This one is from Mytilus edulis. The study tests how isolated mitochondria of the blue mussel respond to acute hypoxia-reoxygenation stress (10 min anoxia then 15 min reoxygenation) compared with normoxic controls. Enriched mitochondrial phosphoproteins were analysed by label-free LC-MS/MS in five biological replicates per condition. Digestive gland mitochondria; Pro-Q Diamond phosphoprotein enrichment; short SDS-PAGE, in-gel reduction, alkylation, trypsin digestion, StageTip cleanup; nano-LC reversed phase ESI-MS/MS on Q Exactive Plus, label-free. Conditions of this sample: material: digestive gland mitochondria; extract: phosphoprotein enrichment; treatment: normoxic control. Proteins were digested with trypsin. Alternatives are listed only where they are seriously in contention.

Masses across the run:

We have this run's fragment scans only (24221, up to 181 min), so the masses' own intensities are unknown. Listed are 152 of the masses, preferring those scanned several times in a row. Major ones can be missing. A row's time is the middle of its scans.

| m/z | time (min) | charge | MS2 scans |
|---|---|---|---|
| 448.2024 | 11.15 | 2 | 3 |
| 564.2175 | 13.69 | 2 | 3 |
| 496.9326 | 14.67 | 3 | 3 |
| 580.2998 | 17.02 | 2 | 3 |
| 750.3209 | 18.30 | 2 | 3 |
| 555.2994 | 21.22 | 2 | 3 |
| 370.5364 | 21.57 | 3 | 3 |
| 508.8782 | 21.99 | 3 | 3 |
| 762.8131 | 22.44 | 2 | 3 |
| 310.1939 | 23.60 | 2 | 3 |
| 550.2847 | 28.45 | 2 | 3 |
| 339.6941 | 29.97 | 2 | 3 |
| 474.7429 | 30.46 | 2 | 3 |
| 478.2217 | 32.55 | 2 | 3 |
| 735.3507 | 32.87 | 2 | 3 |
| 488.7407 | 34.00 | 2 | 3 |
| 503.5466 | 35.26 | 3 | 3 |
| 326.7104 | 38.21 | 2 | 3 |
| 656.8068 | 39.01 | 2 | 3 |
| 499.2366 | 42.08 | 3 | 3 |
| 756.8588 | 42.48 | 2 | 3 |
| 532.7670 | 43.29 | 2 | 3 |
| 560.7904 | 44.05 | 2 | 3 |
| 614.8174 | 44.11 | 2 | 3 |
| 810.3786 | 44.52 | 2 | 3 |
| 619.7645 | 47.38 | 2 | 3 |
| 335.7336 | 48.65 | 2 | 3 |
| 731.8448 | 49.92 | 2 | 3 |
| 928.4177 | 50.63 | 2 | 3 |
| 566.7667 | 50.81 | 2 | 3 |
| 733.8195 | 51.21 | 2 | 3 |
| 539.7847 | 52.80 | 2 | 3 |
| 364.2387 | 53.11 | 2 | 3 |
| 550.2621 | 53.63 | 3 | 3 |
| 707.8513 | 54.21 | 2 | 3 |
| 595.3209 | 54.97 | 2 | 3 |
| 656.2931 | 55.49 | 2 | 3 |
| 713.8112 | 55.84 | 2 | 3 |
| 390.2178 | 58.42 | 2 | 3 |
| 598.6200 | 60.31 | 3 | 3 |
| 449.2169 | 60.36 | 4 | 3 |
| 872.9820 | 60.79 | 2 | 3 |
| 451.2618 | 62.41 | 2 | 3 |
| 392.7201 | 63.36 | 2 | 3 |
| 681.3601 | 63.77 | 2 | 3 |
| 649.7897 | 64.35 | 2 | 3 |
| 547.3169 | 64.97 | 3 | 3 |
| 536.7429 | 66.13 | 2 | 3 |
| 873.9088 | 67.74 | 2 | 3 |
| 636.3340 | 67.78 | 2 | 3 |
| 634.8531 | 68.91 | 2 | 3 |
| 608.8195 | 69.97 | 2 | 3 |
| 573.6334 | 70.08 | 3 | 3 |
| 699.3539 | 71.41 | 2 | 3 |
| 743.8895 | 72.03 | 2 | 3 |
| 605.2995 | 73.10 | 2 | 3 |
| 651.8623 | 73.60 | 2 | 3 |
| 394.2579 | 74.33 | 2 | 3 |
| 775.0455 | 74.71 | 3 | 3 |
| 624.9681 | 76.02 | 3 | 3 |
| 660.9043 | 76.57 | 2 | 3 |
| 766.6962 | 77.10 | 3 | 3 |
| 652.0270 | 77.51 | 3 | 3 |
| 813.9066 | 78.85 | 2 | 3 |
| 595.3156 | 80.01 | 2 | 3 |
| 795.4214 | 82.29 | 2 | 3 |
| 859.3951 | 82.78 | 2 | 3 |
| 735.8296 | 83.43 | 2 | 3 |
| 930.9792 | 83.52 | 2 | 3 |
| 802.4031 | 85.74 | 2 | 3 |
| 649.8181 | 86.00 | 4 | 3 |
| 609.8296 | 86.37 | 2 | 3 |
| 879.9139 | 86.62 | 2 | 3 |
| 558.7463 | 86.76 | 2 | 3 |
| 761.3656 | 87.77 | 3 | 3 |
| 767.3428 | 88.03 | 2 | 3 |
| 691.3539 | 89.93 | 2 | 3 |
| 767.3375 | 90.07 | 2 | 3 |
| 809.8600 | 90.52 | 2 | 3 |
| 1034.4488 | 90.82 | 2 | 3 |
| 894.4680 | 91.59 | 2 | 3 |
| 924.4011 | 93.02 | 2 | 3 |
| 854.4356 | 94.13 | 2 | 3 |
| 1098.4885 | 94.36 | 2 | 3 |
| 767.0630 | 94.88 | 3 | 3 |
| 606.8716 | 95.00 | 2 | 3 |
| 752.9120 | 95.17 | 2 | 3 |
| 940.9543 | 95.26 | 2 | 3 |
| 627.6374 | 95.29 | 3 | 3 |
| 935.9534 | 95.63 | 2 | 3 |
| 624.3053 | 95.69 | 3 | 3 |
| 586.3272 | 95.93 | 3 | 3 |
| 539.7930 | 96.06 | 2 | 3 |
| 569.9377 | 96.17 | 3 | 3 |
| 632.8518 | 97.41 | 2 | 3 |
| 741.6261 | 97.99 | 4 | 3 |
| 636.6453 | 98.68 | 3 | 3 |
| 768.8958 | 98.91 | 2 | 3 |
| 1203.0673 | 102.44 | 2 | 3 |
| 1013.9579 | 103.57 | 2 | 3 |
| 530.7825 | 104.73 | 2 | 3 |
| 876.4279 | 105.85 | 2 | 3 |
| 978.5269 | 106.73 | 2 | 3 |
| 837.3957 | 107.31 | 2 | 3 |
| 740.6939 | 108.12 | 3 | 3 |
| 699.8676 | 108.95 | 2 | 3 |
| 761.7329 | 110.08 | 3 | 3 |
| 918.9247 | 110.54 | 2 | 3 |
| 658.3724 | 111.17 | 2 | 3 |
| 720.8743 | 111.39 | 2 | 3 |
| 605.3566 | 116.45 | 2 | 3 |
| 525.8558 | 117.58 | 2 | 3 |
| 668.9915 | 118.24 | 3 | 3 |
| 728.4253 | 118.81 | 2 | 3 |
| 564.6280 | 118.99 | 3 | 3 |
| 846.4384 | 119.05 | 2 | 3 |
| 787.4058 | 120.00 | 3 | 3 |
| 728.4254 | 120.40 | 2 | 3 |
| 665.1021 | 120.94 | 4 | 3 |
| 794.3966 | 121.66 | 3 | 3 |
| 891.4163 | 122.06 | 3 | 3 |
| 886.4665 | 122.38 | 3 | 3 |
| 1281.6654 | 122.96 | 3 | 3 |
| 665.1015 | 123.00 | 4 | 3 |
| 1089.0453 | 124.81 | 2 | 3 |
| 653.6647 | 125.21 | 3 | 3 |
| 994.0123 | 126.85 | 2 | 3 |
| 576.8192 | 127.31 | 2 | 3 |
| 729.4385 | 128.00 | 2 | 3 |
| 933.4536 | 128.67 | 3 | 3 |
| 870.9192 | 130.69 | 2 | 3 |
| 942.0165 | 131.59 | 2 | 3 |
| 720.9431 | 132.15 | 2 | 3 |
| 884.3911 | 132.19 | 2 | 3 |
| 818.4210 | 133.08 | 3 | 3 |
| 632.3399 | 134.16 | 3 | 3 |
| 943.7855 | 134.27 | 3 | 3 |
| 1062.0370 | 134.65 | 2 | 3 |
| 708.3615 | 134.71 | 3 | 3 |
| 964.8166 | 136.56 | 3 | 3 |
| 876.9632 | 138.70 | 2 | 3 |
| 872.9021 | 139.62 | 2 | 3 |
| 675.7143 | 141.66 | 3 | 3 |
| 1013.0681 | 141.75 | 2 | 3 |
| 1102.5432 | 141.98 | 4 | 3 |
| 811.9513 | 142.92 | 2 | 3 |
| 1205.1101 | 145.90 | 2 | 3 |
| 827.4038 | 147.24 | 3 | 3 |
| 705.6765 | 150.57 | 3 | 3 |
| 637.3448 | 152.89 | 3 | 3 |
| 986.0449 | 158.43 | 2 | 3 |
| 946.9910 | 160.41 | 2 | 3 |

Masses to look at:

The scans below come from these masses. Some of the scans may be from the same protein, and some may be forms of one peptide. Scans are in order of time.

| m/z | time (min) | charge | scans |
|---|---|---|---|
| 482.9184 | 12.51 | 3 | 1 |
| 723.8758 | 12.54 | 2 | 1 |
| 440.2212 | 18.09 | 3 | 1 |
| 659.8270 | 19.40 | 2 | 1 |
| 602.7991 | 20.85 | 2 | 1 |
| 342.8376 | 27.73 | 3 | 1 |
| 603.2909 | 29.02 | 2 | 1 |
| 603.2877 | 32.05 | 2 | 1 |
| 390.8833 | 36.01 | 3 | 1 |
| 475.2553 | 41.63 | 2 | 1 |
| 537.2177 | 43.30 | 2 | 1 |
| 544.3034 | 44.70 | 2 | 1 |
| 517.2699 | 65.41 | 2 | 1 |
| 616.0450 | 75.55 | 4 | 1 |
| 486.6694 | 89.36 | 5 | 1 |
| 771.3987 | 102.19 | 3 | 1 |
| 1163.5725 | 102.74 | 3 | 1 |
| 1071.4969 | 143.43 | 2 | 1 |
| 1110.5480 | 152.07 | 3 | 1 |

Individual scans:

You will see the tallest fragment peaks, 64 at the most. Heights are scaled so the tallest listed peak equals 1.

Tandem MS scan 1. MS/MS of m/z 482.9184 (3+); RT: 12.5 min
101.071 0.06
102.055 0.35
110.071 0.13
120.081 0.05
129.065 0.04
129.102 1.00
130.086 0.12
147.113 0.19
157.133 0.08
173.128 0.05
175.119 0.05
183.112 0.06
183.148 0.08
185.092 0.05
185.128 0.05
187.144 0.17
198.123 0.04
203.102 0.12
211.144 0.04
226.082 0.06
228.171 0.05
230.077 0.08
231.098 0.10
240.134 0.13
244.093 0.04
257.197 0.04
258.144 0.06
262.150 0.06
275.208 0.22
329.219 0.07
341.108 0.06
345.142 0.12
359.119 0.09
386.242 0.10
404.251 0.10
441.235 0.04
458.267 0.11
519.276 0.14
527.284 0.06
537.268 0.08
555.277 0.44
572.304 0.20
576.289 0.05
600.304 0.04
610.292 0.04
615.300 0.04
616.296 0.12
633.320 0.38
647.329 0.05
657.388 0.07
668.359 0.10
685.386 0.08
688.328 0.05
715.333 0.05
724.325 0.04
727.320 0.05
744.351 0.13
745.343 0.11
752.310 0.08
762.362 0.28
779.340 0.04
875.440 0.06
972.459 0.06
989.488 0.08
ID: KVTENLENDEKK (near certain, 99%)
Fragment annotation: {"Imm-E": 102.055, "y1-H2O": 129.102, "y1-NH3": 130.086, "y1": 147.113, "TE-CO internal": 203.102, "b2-NH3": 211.144, "EN-H2O internal": 226.082, "b2": 228.171, "ND internal": 230.077, "TE internal": 231.098, "EK-H2O internal": 240.134, "EN internal": 244.093, "y2-H2O": 257.197, "EK internal": 258.144, "y2": 275.208, "b3": 329.219, "END-H2O internal": 341.108, "TEN internal": 345.142, "END internal": 359.119, "y3-H2O": 386.242, "y3": 404.251, "b4-NH3": 441.235, "y4": 519.276, "b5-NH3": 555.277, "b5": 572.304, "y10(2+)": 610.292, "y5-NH3": 616.296, "y5": 633.320, "a6": 657.388, "b6-NH3": 668.359, "b6": 685.386, "y6-H2O": 744.351, "y6-NH3": 745.343, "y6": 762.362, "y7": 875.440, "y8-NH3": 972.459, "y8": 989.488}

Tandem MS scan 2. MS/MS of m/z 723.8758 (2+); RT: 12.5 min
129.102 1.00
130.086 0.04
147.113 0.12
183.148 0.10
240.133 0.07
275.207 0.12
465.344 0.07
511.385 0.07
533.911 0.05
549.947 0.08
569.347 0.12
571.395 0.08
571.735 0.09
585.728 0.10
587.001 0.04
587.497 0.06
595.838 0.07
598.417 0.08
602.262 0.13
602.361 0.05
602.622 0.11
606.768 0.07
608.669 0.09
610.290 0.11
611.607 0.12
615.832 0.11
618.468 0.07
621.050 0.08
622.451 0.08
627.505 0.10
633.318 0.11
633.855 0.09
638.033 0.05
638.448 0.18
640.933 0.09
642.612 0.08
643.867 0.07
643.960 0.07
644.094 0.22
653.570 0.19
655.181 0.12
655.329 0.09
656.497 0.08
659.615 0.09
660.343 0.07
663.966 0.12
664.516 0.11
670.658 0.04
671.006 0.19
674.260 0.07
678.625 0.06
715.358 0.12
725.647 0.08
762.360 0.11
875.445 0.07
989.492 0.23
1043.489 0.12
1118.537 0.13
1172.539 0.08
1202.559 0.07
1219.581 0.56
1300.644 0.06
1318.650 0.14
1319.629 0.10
The same neutral mass as scan 1, at another charge and at about the same time. Recurring here: that scan's y1, y2, y5, y6, y7, y8 and y10(2+).
ID: KVTENLENDEKK (near certain, 99%)
Fragment annotation: {"y1-H2O": 129.102, "y1-NH3": 130.086, "y1": 147.113, "y2": 275.207, "y10(2+)": 610.290, "y5": 633.318, "prec-NH3(2+)": 715.358, "y6": 762.360, "y7": 875.445, "y8": 989.492, "b9": 1043.489, "y9": 1118.537, "b10": 1172.539, "y10-NH3": 1202.559, "y10": 1219.581, "b11": 1300.644, "y11": 1318.650}

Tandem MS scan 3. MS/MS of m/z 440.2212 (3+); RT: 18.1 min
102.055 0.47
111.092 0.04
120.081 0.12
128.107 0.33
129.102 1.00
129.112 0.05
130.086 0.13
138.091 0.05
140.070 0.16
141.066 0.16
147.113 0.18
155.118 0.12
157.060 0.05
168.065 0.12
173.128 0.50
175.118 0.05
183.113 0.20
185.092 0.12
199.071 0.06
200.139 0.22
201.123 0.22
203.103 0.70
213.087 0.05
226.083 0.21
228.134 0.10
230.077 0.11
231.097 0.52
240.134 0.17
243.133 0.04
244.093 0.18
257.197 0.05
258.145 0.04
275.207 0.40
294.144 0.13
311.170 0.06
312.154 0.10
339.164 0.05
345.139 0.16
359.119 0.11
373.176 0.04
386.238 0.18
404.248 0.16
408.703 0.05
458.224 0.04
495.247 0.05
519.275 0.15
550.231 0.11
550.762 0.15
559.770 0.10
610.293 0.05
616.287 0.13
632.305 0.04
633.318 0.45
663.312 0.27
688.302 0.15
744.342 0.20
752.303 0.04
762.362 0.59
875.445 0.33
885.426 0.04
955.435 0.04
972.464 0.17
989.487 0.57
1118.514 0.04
Compared with scan 1, the neutral mass is about 128.09 Da lighter. Recurring here: that scan's y2, y3, y4, y5, y6, y7, y8 and y10(2+). Shifted by that mass: scan 1's b3 to 201.123 (b2 here).
ID: VTENLENDEKK (near certain, 99%)
Fragment annotation: {"Imm-E": 102.055, "y1-H2O": 129.102, "y1-NH3": 130.086, "y1": 147.113, "a2": 173.128, "b2-H2O": 183.113, "NL-CO internal": 200.139, "b2": 201.123, "TE-CO internal": 203.103, "TE-H2O internal": 213.087, "EN-H2O internal": 226.083, "NL internal": 228.134, "ND internal": 230.077, "TE internal": 231.097, "EK-H2O internal": 240.134, "LE internal": 243.133, "EN internal": 244.093, "y2-H2O": 257.197, "EK internal": 258.145, "y2": 275.207, "b3-H2O": 312.154, "TEN internal": 345.139, "END internal": 359.119, "y3-H2O": 386.238, "y3": 404.248, "TENL internal": 458.224, "y8(2+)": 495.247, "y4": 519.275, "y9-H2O(2+)": 550.762, "y9(2+)": 559.770, "y10(2+)": 610.293, "y5-NH3": 616.287, "y5": 633.318, "y6": 762.362, "y7": 875.445, "y8-NH3": 972.464, "y8": 989.487}

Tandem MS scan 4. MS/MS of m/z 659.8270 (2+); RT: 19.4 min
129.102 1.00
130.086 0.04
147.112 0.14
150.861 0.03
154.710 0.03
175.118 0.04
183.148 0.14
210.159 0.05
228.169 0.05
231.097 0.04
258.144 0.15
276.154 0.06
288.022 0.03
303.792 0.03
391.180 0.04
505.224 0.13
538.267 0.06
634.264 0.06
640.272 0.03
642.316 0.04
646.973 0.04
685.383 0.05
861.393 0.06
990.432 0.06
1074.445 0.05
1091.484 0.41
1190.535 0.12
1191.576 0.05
Compared with scan 1, the neutral mass is about 128.09 Da lighter. Shared peaks include scan 1's b2, b6 and y1. Moved by the same mass: that scan's y3 to 276.154 (y2 here), y4 to 391.180 (y3 here), y5 to 505.224 (y4 here), y6 to 634.264 (y5 here), y8 to 861.393 (y7 here).
ID: KVTENLENDEK (near certain, 99%)
Fragment annotation: {"y1-H2O": 129.102, "y1-NH3": 130.086, "y1": 147.112, "b2-H2O": 210.159, "b2": 228.169, "TE internal": 231.097, "y2-H2O": 258.144, "y2": 276.154, "y3": 391.180, "y4": 505.224, "y5": 634.264, "b6": 685.383, "y7": 861.393, "y8": 990.432, "y9-NH3": 1074.445, "y9": 1091.484}

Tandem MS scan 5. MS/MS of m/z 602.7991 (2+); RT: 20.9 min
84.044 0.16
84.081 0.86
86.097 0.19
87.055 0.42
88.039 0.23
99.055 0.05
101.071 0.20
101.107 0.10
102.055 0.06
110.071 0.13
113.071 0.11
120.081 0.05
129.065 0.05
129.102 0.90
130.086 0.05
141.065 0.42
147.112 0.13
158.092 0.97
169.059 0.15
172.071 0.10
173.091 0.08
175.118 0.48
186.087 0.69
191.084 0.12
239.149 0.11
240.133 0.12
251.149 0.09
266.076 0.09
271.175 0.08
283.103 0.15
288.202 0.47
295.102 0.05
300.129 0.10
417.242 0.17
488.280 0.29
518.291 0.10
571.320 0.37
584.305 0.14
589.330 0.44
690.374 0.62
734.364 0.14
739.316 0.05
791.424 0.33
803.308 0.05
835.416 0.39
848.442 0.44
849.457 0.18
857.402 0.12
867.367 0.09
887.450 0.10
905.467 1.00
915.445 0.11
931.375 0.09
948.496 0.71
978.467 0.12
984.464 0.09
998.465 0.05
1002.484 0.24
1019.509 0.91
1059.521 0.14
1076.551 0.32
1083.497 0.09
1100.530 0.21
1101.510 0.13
ID: NANGGTTTAELR (near certain, 99%)
Fragment annotation: {"Imm-E-H2O": 84.044, "Imm-L/I": 86.097, "a1": 87.055, "Imm-E": 102.055, "a2": 158.092, "b2-NH3": 169.059, "NG internal": 172.071, "TA internal": 173.091, "y1": 175.118, "b2": 186.087, "y2-NH3": 271.175, "b3-NH3": 283.103, "y2": 288.202, "b3": 300.129, "y3": 417.242, "y4": 488.280, "y5-H2O": 571.320, "y5": 589.330, "y6": 690.374, "y7": 791.424, "y8": 848.442, "y9-H2O": 887.450, "y9": 905.467, "y10-NH3": 1002.484, "y10": 1019.509}

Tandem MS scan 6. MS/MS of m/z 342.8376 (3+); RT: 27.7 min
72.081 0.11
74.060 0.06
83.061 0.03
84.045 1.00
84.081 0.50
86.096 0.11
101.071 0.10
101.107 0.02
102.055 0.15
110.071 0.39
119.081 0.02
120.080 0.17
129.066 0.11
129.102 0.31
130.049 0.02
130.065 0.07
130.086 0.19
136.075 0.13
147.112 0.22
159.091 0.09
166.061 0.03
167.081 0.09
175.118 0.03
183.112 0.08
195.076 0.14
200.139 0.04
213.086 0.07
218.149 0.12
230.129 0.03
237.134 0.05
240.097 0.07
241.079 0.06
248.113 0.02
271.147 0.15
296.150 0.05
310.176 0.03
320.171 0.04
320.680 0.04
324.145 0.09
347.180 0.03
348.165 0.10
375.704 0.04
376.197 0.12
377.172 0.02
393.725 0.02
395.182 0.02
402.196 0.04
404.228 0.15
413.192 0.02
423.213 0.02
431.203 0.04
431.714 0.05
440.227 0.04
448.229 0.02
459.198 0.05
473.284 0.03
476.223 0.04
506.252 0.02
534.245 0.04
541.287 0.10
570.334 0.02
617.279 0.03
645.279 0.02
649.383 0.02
ID: EEQVHWAK (near certain, 99%)
Fragment annotation: {"Imm-V": 72.081, "y1(2+)": 74.060, "Imm-E-H2O": 84.045, "Imm-K-NH3": 84.081, "Imm-Q": 101.071, "Imm-K": 101.107, "a1": 102.055, "Imm-H": 110.071, "y1-H2O": 129.102, "y1-NH3": 130.086, "y1": 147.112, "Imm-W": 159.091, "y2-H2O": 200.139, "y2": 218.149, "b2-H2O": 241.079, "y4(2+)": 271.147, "y5(2+)": 320.680, "y6-NH3(2+)": 376.197, "HWA internal": 395.182, "y3": 404.228, "VHW internal": 423.213, "y7-H2O(2+)": 440.227, "y4": 541.287}

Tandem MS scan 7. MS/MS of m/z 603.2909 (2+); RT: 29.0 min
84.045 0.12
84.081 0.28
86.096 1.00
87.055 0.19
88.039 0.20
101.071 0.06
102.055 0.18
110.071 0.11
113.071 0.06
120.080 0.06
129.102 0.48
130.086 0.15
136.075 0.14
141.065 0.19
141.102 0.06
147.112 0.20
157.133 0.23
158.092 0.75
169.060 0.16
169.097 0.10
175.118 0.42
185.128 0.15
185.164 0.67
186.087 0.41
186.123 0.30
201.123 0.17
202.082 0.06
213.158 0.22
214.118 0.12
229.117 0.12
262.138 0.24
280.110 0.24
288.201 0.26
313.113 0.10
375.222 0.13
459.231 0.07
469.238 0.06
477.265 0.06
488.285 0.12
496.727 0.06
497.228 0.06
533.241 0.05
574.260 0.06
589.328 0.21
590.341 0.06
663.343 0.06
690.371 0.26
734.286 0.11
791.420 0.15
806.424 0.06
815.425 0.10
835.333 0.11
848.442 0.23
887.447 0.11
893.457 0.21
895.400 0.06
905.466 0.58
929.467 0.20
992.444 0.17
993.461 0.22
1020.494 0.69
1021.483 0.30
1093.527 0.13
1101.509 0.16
Compared with scan 5, the neutral mass is about 0.98 Da heavier. Recurring here: scan 5's y1, y2, y4, y5, y6, y7, y8 and y9. Moved by the same mass: scan 5's y10 to 1020.494.
ID: NAN[Deamidated]GGTTTAELR (near certain, 99%)
Fragment annotation: {"Imm-E-H2O": 84.045, "Imm-L/I": 86.096, "a1": 87.055, "Imm-E": 102.055, "a2": 158.092, "b2-NH3": 169.060, "y1": 175.118, "b2": 186.087, "y2": 288.201, "y4": 488.285, "y5": 589.328, "y6": 690.371, "y7": 791.420, "y8": 848.442, "y9-H2O": 887.447, "y9": 905.466, "y10": 1020.494}

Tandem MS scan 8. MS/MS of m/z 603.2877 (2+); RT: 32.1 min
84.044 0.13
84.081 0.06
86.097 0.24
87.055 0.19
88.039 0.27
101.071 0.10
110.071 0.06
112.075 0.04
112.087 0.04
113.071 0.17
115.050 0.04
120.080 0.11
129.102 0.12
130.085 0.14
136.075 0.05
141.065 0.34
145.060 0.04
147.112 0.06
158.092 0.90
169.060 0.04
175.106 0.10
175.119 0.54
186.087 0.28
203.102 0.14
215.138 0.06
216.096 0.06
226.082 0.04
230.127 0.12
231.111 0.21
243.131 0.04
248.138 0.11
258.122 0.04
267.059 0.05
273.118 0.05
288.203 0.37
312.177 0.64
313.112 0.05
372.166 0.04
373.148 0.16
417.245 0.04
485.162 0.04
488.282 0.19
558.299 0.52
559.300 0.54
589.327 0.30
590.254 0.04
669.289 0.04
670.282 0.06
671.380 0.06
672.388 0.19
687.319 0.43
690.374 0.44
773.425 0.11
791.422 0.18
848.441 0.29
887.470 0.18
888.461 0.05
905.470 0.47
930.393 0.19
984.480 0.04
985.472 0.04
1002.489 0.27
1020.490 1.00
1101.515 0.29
Same precursor as scan 7, but 3 min later. Shared peaks include that scan's y2, y4, y5, y6, y7, y8, y9 and y10.
ID: NAN[Deamidated]GGTTTAELR (near certain, 99%)
Fragment annotation: {"Imm-E-H2O": 84.044, "Imm-L/I": 86.097, "a1": 87.055, "Imm-R-NH3": 112.087, "GG internal": 115.050, "a2": 158.092, "b2-NH3": 169.060, "TT-CO internal": 175.106, "y1": 175.119, "b2": 186.087, "TT internal": 203.102, "EL-CO internal": 215.138, "GGT internal": 216.096, "EL internal": 243.131, "a3": 273.118, "y2": 288.203, "y3": 417.245, "y4": 488.282, "y5": 589.327, "y6": 690.374, "y7-H2O": 773.425, "y7": 791.422, "y8": 848.441, "y9": 905.470, "y10-H2O": 1002.489, "y10": 1020.490}

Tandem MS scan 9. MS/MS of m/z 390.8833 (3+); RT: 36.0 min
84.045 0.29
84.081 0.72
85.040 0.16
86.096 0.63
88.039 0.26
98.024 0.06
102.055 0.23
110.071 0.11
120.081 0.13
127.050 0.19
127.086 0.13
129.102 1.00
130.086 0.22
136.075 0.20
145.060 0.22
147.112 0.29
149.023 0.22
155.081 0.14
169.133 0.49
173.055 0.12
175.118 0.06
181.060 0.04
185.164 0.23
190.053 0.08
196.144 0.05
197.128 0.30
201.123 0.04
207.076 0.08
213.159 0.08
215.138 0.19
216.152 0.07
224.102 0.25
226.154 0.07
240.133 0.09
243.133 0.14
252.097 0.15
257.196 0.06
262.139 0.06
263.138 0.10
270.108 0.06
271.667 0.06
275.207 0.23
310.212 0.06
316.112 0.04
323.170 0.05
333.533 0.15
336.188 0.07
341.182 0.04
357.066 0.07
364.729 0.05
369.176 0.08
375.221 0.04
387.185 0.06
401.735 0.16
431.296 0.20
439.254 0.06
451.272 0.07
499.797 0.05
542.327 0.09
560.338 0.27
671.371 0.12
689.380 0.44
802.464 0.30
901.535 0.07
ID: DGPVLEEGVKK (near certain, 99%)
Fragment annotation: {"Imm-E-H2O": 84.045, "Imm-K-NH3": 84.081, "Imm-L/I": 86.096, "a1": 88.039, "Imm-E": 102.055, "y1-H2O": 129.102, "y1-NH3": 130.086, "a2": 145.060, "y1": 147.112, "b2": 173.055, "y4(2+)": 216.152, "b3-H2O": 252.097, "y2-H2O": 257.196, "b3": 270.108, "y5-H2O(2+)": 271.667, "y2": 275.207, "PVL internal": 310.212, "EEG internal": 316.112, "y9(3+)": 333.533, "y6-H2O(2+)": 336.188, "a4": 341.182, "b4": 369.176, "y7(2+)": 401.735, "y4": 431.296, "PVLE internal": 439.254, "y8(2+)": 451.272, "y9(2+)": 499.797, "y5-H2O": 542.327, "y5": 560.338, "y6-H2O": 671.371, "y6": 689.380, "y7": 802.464, "y8": 901.535}

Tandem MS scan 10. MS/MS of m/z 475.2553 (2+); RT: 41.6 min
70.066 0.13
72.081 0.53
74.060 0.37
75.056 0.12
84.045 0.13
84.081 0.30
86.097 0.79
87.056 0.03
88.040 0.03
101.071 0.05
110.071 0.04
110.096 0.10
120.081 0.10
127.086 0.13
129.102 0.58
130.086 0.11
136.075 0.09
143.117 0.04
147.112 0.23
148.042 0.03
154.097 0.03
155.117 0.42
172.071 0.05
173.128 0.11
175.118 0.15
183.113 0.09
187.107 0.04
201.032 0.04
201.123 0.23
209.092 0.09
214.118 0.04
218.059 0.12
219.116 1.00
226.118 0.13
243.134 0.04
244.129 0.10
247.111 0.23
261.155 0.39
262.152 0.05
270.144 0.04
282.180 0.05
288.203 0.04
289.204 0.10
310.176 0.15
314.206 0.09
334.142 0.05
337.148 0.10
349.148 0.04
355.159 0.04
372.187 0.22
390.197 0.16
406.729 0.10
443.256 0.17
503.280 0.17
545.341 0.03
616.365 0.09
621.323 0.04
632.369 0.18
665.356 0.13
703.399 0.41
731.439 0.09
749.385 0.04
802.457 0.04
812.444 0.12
ID: M[Oxidation]VSLIENK (near certain, 99%)
Fragment annotation: {"Imm-V": 72.081, "Imm-E-H2O": 84.045, "Imm-K-NH3": 84.081, "Imm-L/I": 86.097, "Imm-N": 87.056, "y1-H2O": 129.102, "y1-NH3": 130.086, "y1": 147.112, "SL-CO internal": 173.128, "b2-CH4SO": 183.113, "VS internal": 187.107, "SL internal": 201.123, "a2": 219.116, "IE internal": 243.134, "y2-NH3": 244.129, "b2": 247.111, "y2": 261.155, "b3-CH4SO": 270.144, "SLI internal": 314.206, "b3": 334.142, "y3-H2O": 372.187, "y3": 390.197, "prec-CH4SO(2+)": 443.256, "y4": 503.280, "y5": 616.365, "y6": 703.399, "y7": 802.457}

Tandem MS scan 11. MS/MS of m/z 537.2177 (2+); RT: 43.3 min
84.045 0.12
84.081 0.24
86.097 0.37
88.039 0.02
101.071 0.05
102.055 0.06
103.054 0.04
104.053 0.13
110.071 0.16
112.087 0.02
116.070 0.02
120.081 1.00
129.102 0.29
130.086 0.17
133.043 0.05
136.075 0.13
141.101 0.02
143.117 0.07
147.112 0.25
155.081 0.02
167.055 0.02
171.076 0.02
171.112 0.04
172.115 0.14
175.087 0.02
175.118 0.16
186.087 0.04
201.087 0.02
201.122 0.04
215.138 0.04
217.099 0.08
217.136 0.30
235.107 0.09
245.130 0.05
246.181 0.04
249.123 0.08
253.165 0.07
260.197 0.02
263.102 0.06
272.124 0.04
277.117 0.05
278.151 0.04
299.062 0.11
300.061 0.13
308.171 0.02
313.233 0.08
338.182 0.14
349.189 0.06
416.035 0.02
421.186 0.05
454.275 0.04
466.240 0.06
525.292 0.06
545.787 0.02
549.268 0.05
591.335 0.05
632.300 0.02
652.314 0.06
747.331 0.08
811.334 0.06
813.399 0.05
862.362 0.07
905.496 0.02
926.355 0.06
ID: FDDM[Oxidation]AEAMK (near certain, 99%)
Fragment annotation: {"Imm-E-H2O": 84.045, "Imm-K-NH3": 84.081, "Imm-D": 88.039, "Imm-E": 102.055, "Imm-M": 104.053, "Imm-F": 120.081, "y1-H2O": 129.102, "y1-NH3": 130.086, "y1": 147.112, "a2": 235.107, "b2": 263.102, "AEA internal": 272.124, "y2": 278.151, "y3": 349.189, "y5": 549.268, "y6-CH4SO": 632.300, "y7-CH4SO": 747.331, "y7": 811.334, "y8-CH4SO": 862.362, "y8": 926.355}

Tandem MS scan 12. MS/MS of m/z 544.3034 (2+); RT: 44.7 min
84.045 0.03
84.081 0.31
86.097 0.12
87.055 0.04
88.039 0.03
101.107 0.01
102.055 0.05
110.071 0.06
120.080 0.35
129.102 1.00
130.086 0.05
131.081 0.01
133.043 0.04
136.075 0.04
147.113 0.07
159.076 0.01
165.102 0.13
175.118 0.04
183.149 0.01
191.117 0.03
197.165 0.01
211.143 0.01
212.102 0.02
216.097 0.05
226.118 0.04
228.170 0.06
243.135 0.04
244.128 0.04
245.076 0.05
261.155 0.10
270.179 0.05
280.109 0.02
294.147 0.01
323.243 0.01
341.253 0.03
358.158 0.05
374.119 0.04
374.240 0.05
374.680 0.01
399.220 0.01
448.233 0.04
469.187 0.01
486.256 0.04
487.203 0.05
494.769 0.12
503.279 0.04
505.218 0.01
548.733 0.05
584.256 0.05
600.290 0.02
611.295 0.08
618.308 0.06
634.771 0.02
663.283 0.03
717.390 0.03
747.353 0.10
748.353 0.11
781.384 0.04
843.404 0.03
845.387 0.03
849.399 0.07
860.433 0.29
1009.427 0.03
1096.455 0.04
ID: VKLEDELNK (near certain, 99%)
Fragment annotation: {"Imm-E-H2O": 84.045, "Imm-K-NH3": 84.081, "Imm-L/I": 86.097, "Imm-N": 87.055, "Imm-D": 88.039, "Imm-K": 101.107, "Imm-E": 102.055, "y1-H2O": 129.102, "y1-NH3": 130.086, "y1": 147.113, "b2-NH3": 211.143, "b2": 228.170, "y2-NH3": 244.128, "y2": 261.155, "b3-H2O": 323.243, "b3": 341.253, "LED internal": 358.158, "EDE internal": 374.119, "y3": 374.240, "y4-NH3": 486.256, "LEDE internal": 487.203, "y8(2+)": 494.769, "y4": 503.279, "y5-H2O": 600.290, "y5": 618.308, "y6": 747.353, "y7-NH3": 843.404, "y7": 860.433}

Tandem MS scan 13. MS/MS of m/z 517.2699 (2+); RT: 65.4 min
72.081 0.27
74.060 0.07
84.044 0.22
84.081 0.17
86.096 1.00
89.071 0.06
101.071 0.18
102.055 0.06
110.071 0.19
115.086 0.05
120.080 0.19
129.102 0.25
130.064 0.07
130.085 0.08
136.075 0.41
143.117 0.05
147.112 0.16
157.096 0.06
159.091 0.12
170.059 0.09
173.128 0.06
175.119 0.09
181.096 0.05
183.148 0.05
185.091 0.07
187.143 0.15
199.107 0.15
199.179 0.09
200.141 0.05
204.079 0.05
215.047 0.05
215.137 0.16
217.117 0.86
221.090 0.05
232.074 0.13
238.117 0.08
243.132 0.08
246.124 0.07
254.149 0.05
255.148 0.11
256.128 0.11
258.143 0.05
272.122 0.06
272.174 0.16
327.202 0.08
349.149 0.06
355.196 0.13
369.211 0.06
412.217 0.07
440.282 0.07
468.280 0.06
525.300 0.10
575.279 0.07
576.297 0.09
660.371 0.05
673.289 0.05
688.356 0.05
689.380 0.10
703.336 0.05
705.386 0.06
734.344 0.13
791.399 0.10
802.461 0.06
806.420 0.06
ID: AC[Carbamidomethyl]IIGLDGSK (very likely, 90%)
Fragment annotation: {"Imm-K-NH3": 84.081, "Imm-L/I": 86.096, "y1-H2O": 129.102, "y1-NH3": 130.085, "y1": 147.112, "a2": 204.079, "y2-NH3": 217.117, "b2": 232.074, "y6": 576.297, "y7": 689.380, "y8": 802.461}

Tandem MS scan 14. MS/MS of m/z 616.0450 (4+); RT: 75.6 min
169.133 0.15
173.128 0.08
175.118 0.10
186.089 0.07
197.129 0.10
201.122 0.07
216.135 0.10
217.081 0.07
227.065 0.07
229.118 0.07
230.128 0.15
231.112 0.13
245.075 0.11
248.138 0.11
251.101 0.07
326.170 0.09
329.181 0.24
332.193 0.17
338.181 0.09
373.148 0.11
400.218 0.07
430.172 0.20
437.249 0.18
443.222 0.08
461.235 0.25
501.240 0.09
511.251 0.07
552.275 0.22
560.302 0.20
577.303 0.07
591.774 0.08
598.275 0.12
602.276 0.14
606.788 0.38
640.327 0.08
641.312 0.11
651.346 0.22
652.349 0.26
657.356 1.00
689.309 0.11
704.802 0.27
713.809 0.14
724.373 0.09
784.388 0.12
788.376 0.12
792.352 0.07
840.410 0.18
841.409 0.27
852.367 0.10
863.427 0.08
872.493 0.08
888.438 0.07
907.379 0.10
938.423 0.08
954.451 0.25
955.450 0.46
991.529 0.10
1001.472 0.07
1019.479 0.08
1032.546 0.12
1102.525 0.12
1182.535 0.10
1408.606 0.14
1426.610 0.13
ID: EDFKDRIDEYDYSKPVEGQK (very likely, 90%)
Fragment annotation: {"a2": 217.081, "b2-H2O": 227.065, "b2": 245.075, "PVE internal": 326.170, "y6(2+)": 329.181, "y3": 332.193, "y4-H2O": 443.222, "y4": 461.235, "b8-H2O(2+)": 501.240, "PVEGQ internal": 511.251, "y5": 560.302, "b14(3+)": 602.276, "y6-NH3": 640.327, "y6": 657.356, "b11-H2O(2+)": 704.802, "b11(2+)": 713.809, "b8-H2O": 1001.472, "b8": 1019.479, "b11-H2O": 1408.606, "b11": 1426.610}

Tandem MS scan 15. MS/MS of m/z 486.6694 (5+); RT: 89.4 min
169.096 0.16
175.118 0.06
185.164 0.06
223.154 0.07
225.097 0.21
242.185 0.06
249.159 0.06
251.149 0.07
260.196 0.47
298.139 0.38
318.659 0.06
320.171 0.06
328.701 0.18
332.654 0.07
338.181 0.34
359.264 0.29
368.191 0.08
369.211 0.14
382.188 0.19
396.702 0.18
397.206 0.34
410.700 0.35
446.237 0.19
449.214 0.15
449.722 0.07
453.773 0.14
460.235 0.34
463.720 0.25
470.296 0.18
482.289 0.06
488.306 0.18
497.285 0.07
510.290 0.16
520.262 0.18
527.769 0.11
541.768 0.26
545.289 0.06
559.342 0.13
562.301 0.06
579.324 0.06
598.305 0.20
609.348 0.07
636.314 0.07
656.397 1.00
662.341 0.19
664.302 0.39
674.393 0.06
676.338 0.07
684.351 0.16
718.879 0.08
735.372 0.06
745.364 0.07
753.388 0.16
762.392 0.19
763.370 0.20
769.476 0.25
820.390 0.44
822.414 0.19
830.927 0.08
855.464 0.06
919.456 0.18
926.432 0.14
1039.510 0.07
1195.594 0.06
ID: GVGPEKDHVYLQLSHLPAEVLK (near certain, 99%)
Fragment annotation: {"PA internal": 169.096, "HL-CO internal": 223.154, "SH internal": 225.097, "y2-H2O": 242.185, "HL internal": 251.149, "y2": 260.196, "PAE internal": 298.139, "LSH-H2O internal": 320.171, "y6(2+)": 328.701, "LSH internal": 338.181, "y3": 359.264, "PAEV internal": 397.206, "b8(2+)": 410.700, "y8(2+)": 453.773, "b9(2+)": 460.235, "y4-H2O": 470.296, "y4": 488.306, "y9(2+)": 497.285, "PAEVL internal": 510.290, "b10(2+)": 541.768, "y5": 559.342, "b11(2+)": 598.305, "y11-NH3(2+)": 609.348, "y6": 656.397, "b12(2+)": 662.341, "y12(2+)": 674.393, "b13(2+)": 718.879, "b14-H2O(2+)": 753.388, "b14(2+)": 762.392, "y7": 769.476, "b8": 820.390, "b15-NH3(2+)": 822.414, "b15(2+)": 830.927, "b9": 919.456, "b11": 1195.594}

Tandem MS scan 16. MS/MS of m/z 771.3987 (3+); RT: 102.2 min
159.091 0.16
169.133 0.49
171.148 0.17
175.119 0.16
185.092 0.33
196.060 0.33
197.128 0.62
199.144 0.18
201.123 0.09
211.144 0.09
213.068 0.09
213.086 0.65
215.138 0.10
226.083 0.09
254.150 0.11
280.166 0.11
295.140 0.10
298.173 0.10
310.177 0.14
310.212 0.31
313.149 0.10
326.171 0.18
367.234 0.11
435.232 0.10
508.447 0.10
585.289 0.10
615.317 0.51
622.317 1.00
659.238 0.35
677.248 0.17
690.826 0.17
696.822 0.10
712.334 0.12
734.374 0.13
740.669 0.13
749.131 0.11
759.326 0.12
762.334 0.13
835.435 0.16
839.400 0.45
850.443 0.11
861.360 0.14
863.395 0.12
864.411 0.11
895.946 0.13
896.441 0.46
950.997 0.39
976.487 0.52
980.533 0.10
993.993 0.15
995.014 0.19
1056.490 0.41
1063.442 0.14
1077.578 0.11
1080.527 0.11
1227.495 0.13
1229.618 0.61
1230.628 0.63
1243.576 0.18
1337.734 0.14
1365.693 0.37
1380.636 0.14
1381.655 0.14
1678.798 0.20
ID: DPIPVLPTVHYNMGGVPTNYK (near certain, 99%)
Fragment annotation: {"a2": 185.092, "b2": 213.086, "GVP internal": 254.150, "PTN-H2O internal": 295.140, "a3": 298.173, "y2": 310.177, "IPV internal": 310.212, "PTN internal": 313.149, "b3": 326.171, "PTVH internal": 435.232, "y5": 622.317, "y12(2+)": 690.826, "y8": 835.435, "y15(2+)": 839.400, "y16(2+)": 895.946, "y18(2+)": 993.993, "y10": 1080.527, "y11": 1243.576, "y12": 1380.636}

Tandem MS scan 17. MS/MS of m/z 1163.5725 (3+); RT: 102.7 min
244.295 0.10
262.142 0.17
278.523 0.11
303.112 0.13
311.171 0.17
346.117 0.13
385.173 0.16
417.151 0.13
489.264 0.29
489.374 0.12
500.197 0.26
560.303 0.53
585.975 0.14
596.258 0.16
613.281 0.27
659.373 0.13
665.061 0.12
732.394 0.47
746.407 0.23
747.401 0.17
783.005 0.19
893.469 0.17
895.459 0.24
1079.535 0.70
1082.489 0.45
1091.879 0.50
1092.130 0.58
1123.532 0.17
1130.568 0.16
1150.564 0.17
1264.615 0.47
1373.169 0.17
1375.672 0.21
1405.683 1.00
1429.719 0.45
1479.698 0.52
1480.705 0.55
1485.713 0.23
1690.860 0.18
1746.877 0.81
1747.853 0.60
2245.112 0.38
ID: AC[Carbamidomethyl]ANTIIEENKPGETIGPISQ[Deamidated]NAGEFSVANLDK (toss-up, 50%) or AC[Carbamidomethyl]ANTIIEEN[Deamidated]KPGETIGPISQNAGEFSVANLDK (long shot, 25%)
Fragment annotation (first sequence): {"y2": 262.142, "b3": 303.112, "C[Carbamidomethyl]AN internal": 346.117, "PGET internal": 385.173, "b4": 417.151, "y4": 489.264, "b5-H2O": 500.197, "y5": 560.303, "b6-H2O": 613.281, "y6": 659.373, "y7": 746.407, "y8": 893.469, "y10": 1079.535, "y11": 1150.564, "y12": 1264.615, "y26(2+)": 1373.169, "y13-H2O": 1375.672, "y27(2+)": 1429.719, "y14": 1480.705, "y16": 1690.860, "y17": 1747.853, "y22": 2245.112}

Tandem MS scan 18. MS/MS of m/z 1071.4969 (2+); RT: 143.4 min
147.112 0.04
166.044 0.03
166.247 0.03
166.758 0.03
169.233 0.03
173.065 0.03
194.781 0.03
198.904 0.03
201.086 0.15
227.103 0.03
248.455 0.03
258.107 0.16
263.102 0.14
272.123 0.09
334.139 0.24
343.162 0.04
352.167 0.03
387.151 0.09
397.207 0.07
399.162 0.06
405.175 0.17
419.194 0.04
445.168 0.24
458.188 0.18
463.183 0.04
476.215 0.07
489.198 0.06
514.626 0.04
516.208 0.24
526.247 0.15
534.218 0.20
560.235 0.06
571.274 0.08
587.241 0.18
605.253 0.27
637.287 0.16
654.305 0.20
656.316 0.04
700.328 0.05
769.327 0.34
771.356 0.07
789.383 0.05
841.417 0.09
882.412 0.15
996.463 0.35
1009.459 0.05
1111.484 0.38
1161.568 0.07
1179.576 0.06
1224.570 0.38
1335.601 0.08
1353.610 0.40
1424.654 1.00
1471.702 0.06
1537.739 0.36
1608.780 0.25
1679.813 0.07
ID: EAFDAAIAELDNLDQESYK (near certain, 99%)
Fragment annotation: {"y1": 147.112, "b2": 201.086, "QE internal": 258.107, "FD internal": 263.102, "AFD internal": 334.139, "LDN internal": 343.162, "y3": 397.207, "AFDA internal": 405.175, "b4-H2O": 445.168, "DNLD internal": 458.188, "b4": 463.183, "b5-H2O": 516.208, "y4": 526.247, "b5": 534.218, "b6-H2O": 587.241, "b6": 605.253, "y5-NH3": 637.287, "y5": 654.305, "b7-H2O": 700.328, "y6": 769.327, "b8-H2O": 771.356, "b8": 789.383, "y7": 882.412, "y8": 996.463, "y9": 1111.484, "y10": 1224.570, "y11-H2O": 1335.601, "y11": 1353.610, "y12": 1424.654, "y13": 1537.739, "y14": 1608.780, "y15": 1679.813}

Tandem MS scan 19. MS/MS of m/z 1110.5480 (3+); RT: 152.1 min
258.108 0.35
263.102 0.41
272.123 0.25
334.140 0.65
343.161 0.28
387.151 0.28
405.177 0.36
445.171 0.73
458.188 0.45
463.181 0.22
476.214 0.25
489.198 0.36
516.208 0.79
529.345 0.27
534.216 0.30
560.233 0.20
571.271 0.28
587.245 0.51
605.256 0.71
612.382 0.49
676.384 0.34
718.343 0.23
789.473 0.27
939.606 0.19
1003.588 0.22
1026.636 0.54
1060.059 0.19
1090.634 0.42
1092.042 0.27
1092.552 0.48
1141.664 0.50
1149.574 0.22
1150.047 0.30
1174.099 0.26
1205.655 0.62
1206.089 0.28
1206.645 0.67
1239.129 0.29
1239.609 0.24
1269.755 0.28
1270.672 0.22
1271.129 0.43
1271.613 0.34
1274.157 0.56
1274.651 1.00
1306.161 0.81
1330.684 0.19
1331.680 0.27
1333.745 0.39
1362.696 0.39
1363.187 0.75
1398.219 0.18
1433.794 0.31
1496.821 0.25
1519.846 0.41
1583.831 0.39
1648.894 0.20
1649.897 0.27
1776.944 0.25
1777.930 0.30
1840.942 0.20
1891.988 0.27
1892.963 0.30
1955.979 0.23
ID: EAFDAAIAELDNLDQESYKDSTLIM[Oxidation]QLLR via the M+1 peak (near certain, 99%)
Fragment annotation: {"DAA internal": 258.108, "AFD internal": 334.140, "LDN internal": 343.161, "AFDA internal": 405.177, "b4-H2O": 445.171, "DNLD internal": 458.188, "b4": 463.181, "b5-H2O": 516.208, "y4": 529.345, "b5": 534.216, "b6-H2O": 587.245, "b6": 605.256, "y5-CH4SO": 612.382, "y5": 676.384, "b7": 718.343, "y6": 789.473, "y8": 1003.588, "y9-CH4SO": 1026.636, "y18-CH4SO(2+)": 1060.059, "y9": 1090.634, "y18(2+)": 1092.042, "y18(2+) 13C": 1092.552, "y10-CH4SO": 1141.664, "y19(2+)": 1149.574, "y10": 1205.655, "y20(2+)": 1206.089, "y11-CH4SO": 1269.755, "y22-CH4SO(2+)": 1274.157, "y22-CH4SO(2+) 13C": 1274.651, "y22(2+)": 1306.161, "y23-CH4SO(2+)": 1330.684, "y11": 1333.745, "y23(2+)": 1362.696, "y23(2+) 13C": 1363.187, "y24(2+)": 1398.219, "y12": 1496.821, "y13-CH4SO": 1519.846, "y13": 1583.831, "y14-CH4SO": 1648.894, "y14-CH4SO 13C": 1649.897, "y15-CH4SO": 1776.944, "y15": 1840.942, "y16": 1955.979}

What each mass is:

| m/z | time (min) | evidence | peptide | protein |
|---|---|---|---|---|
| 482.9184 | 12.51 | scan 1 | KVTENLENDEKK | YWHAB_Q_Z (A0A8S3TGS3) |
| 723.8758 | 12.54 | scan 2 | KVTENLENDEKK | YWHAB_Q_Z (A0A8S3TGS3) |
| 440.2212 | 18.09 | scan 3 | VTENLENDEKK | YWHAB_Q_Z (A0A8S3TGS3) |
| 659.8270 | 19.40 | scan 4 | KVTENLENDEK | YWHAB_Q_Z (A0A8S3TGS3) |
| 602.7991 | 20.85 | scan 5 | NANGGTTTAELR | Succinate dehydrogenase [ubiquinone] flavoprotein subunit, mitochondrial (A0A8S3TEG9) |
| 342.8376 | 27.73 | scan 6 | EEQVHWAK | YWHAB_Q_Z (A0A8S3TGS3) |
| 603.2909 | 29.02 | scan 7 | NAN[Deamidated]GGTTTAELR | Succinate dehydrogenase [ubiquinone] flavoprotein subunit, mitochondrial (A0A8S3TEG9) |
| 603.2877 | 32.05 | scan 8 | NAN[Deamidated]GGTTTAELR | Succinate dehydrogenase [ubiquinone] flavoprotein subunit, mitochondrial (A0A8S3TEG9) |
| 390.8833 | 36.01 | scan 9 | DGPVLEEGVKK | Succinate dehydrogenase [ubiquinone] flavoprotein subunit, mitochondrial (A0A8S3TEG9) |
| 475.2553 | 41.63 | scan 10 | M[Oxidation]VSLIENK | YWHAB_Q_Z (A0A8S3TGS3) |
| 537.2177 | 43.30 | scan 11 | FDDM[Oxidation]AEAMK | YWHAB_Q_Z (A0A8S3TGS3) |
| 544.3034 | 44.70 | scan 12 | VKLEDELNK | YWHAB_Q_Z (A0A8S3TGS3) |
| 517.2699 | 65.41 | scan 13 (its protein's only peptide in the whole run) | AC[Carbamidomethyl]IIGLDGSK | Profilin (A0A8S3R2W4) (rests on one peptide) |
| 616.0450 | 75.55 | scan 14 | EDFKDRIDEYDYSKPVEGQK | Succinate dehydrogenase [ubiquinone] flavoprotein subunit, mitochondrial (A0A8S3TEG9) |
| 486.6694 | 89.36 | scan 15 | GVGPEKDHVYLQLSHLPAEVLK | Succinate dehydrogenase [ubiquinone] flavoprotein subunit, mitochondrial (A0A8S3TEG9) |
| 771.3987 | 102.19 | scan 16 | DPIPVLPTVHYNMGGVPTNYK | Succinate dehydrogenase [ubiquinone] flavoprotein subunit, mitochondrial (A0A8S3TEG9) |
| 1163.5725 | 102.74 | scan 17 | AC[Carbamidomethyl]ANTIIEENKPGETIGPISQ[Deamidated]NAGEFSVANLDK (uncertain) | Succinate dehydrogenase [ubiquinone] flavoprotein subunit, mitochondrial (A0A8S3TEG9), if the peptide is right |
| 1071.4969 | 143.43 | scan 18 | EAFDAAIAELDNLDQESYK | YWHAB_Q_Z (A0A8S3TGS3) |
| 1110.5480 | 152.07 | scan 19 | EAFDAAIAELDNLDQESYKDSTLIM[Oxidation]QLLR via the M+1 peak | YWHAB_Q_Z (A0A8S3TGS3) |

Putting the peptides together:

- Scans 1, 2, 3, 4, 6, 10, 11, 12, 18 and 19: 9 peptides of YWHAB_Q_Z (MEDL_42393, A0A8S3TGS3). These scans cover residues 7-14, 22-42, 69-76, 92-100 and 202-230 of its 248 residues.
- Scans 5, 7, 8, 9, 14, 15 and 16: 5 peptides of Succinate dehydrogenase [ubiquinone] flavoprotein subunit, mitochondrial (MEDL_41764, A0A8S3TEG9). These scans cover residues 359-380, 401-421, 504-515, 531-541 and 598-617 of its 681 residues. Scan 17 may belong here too.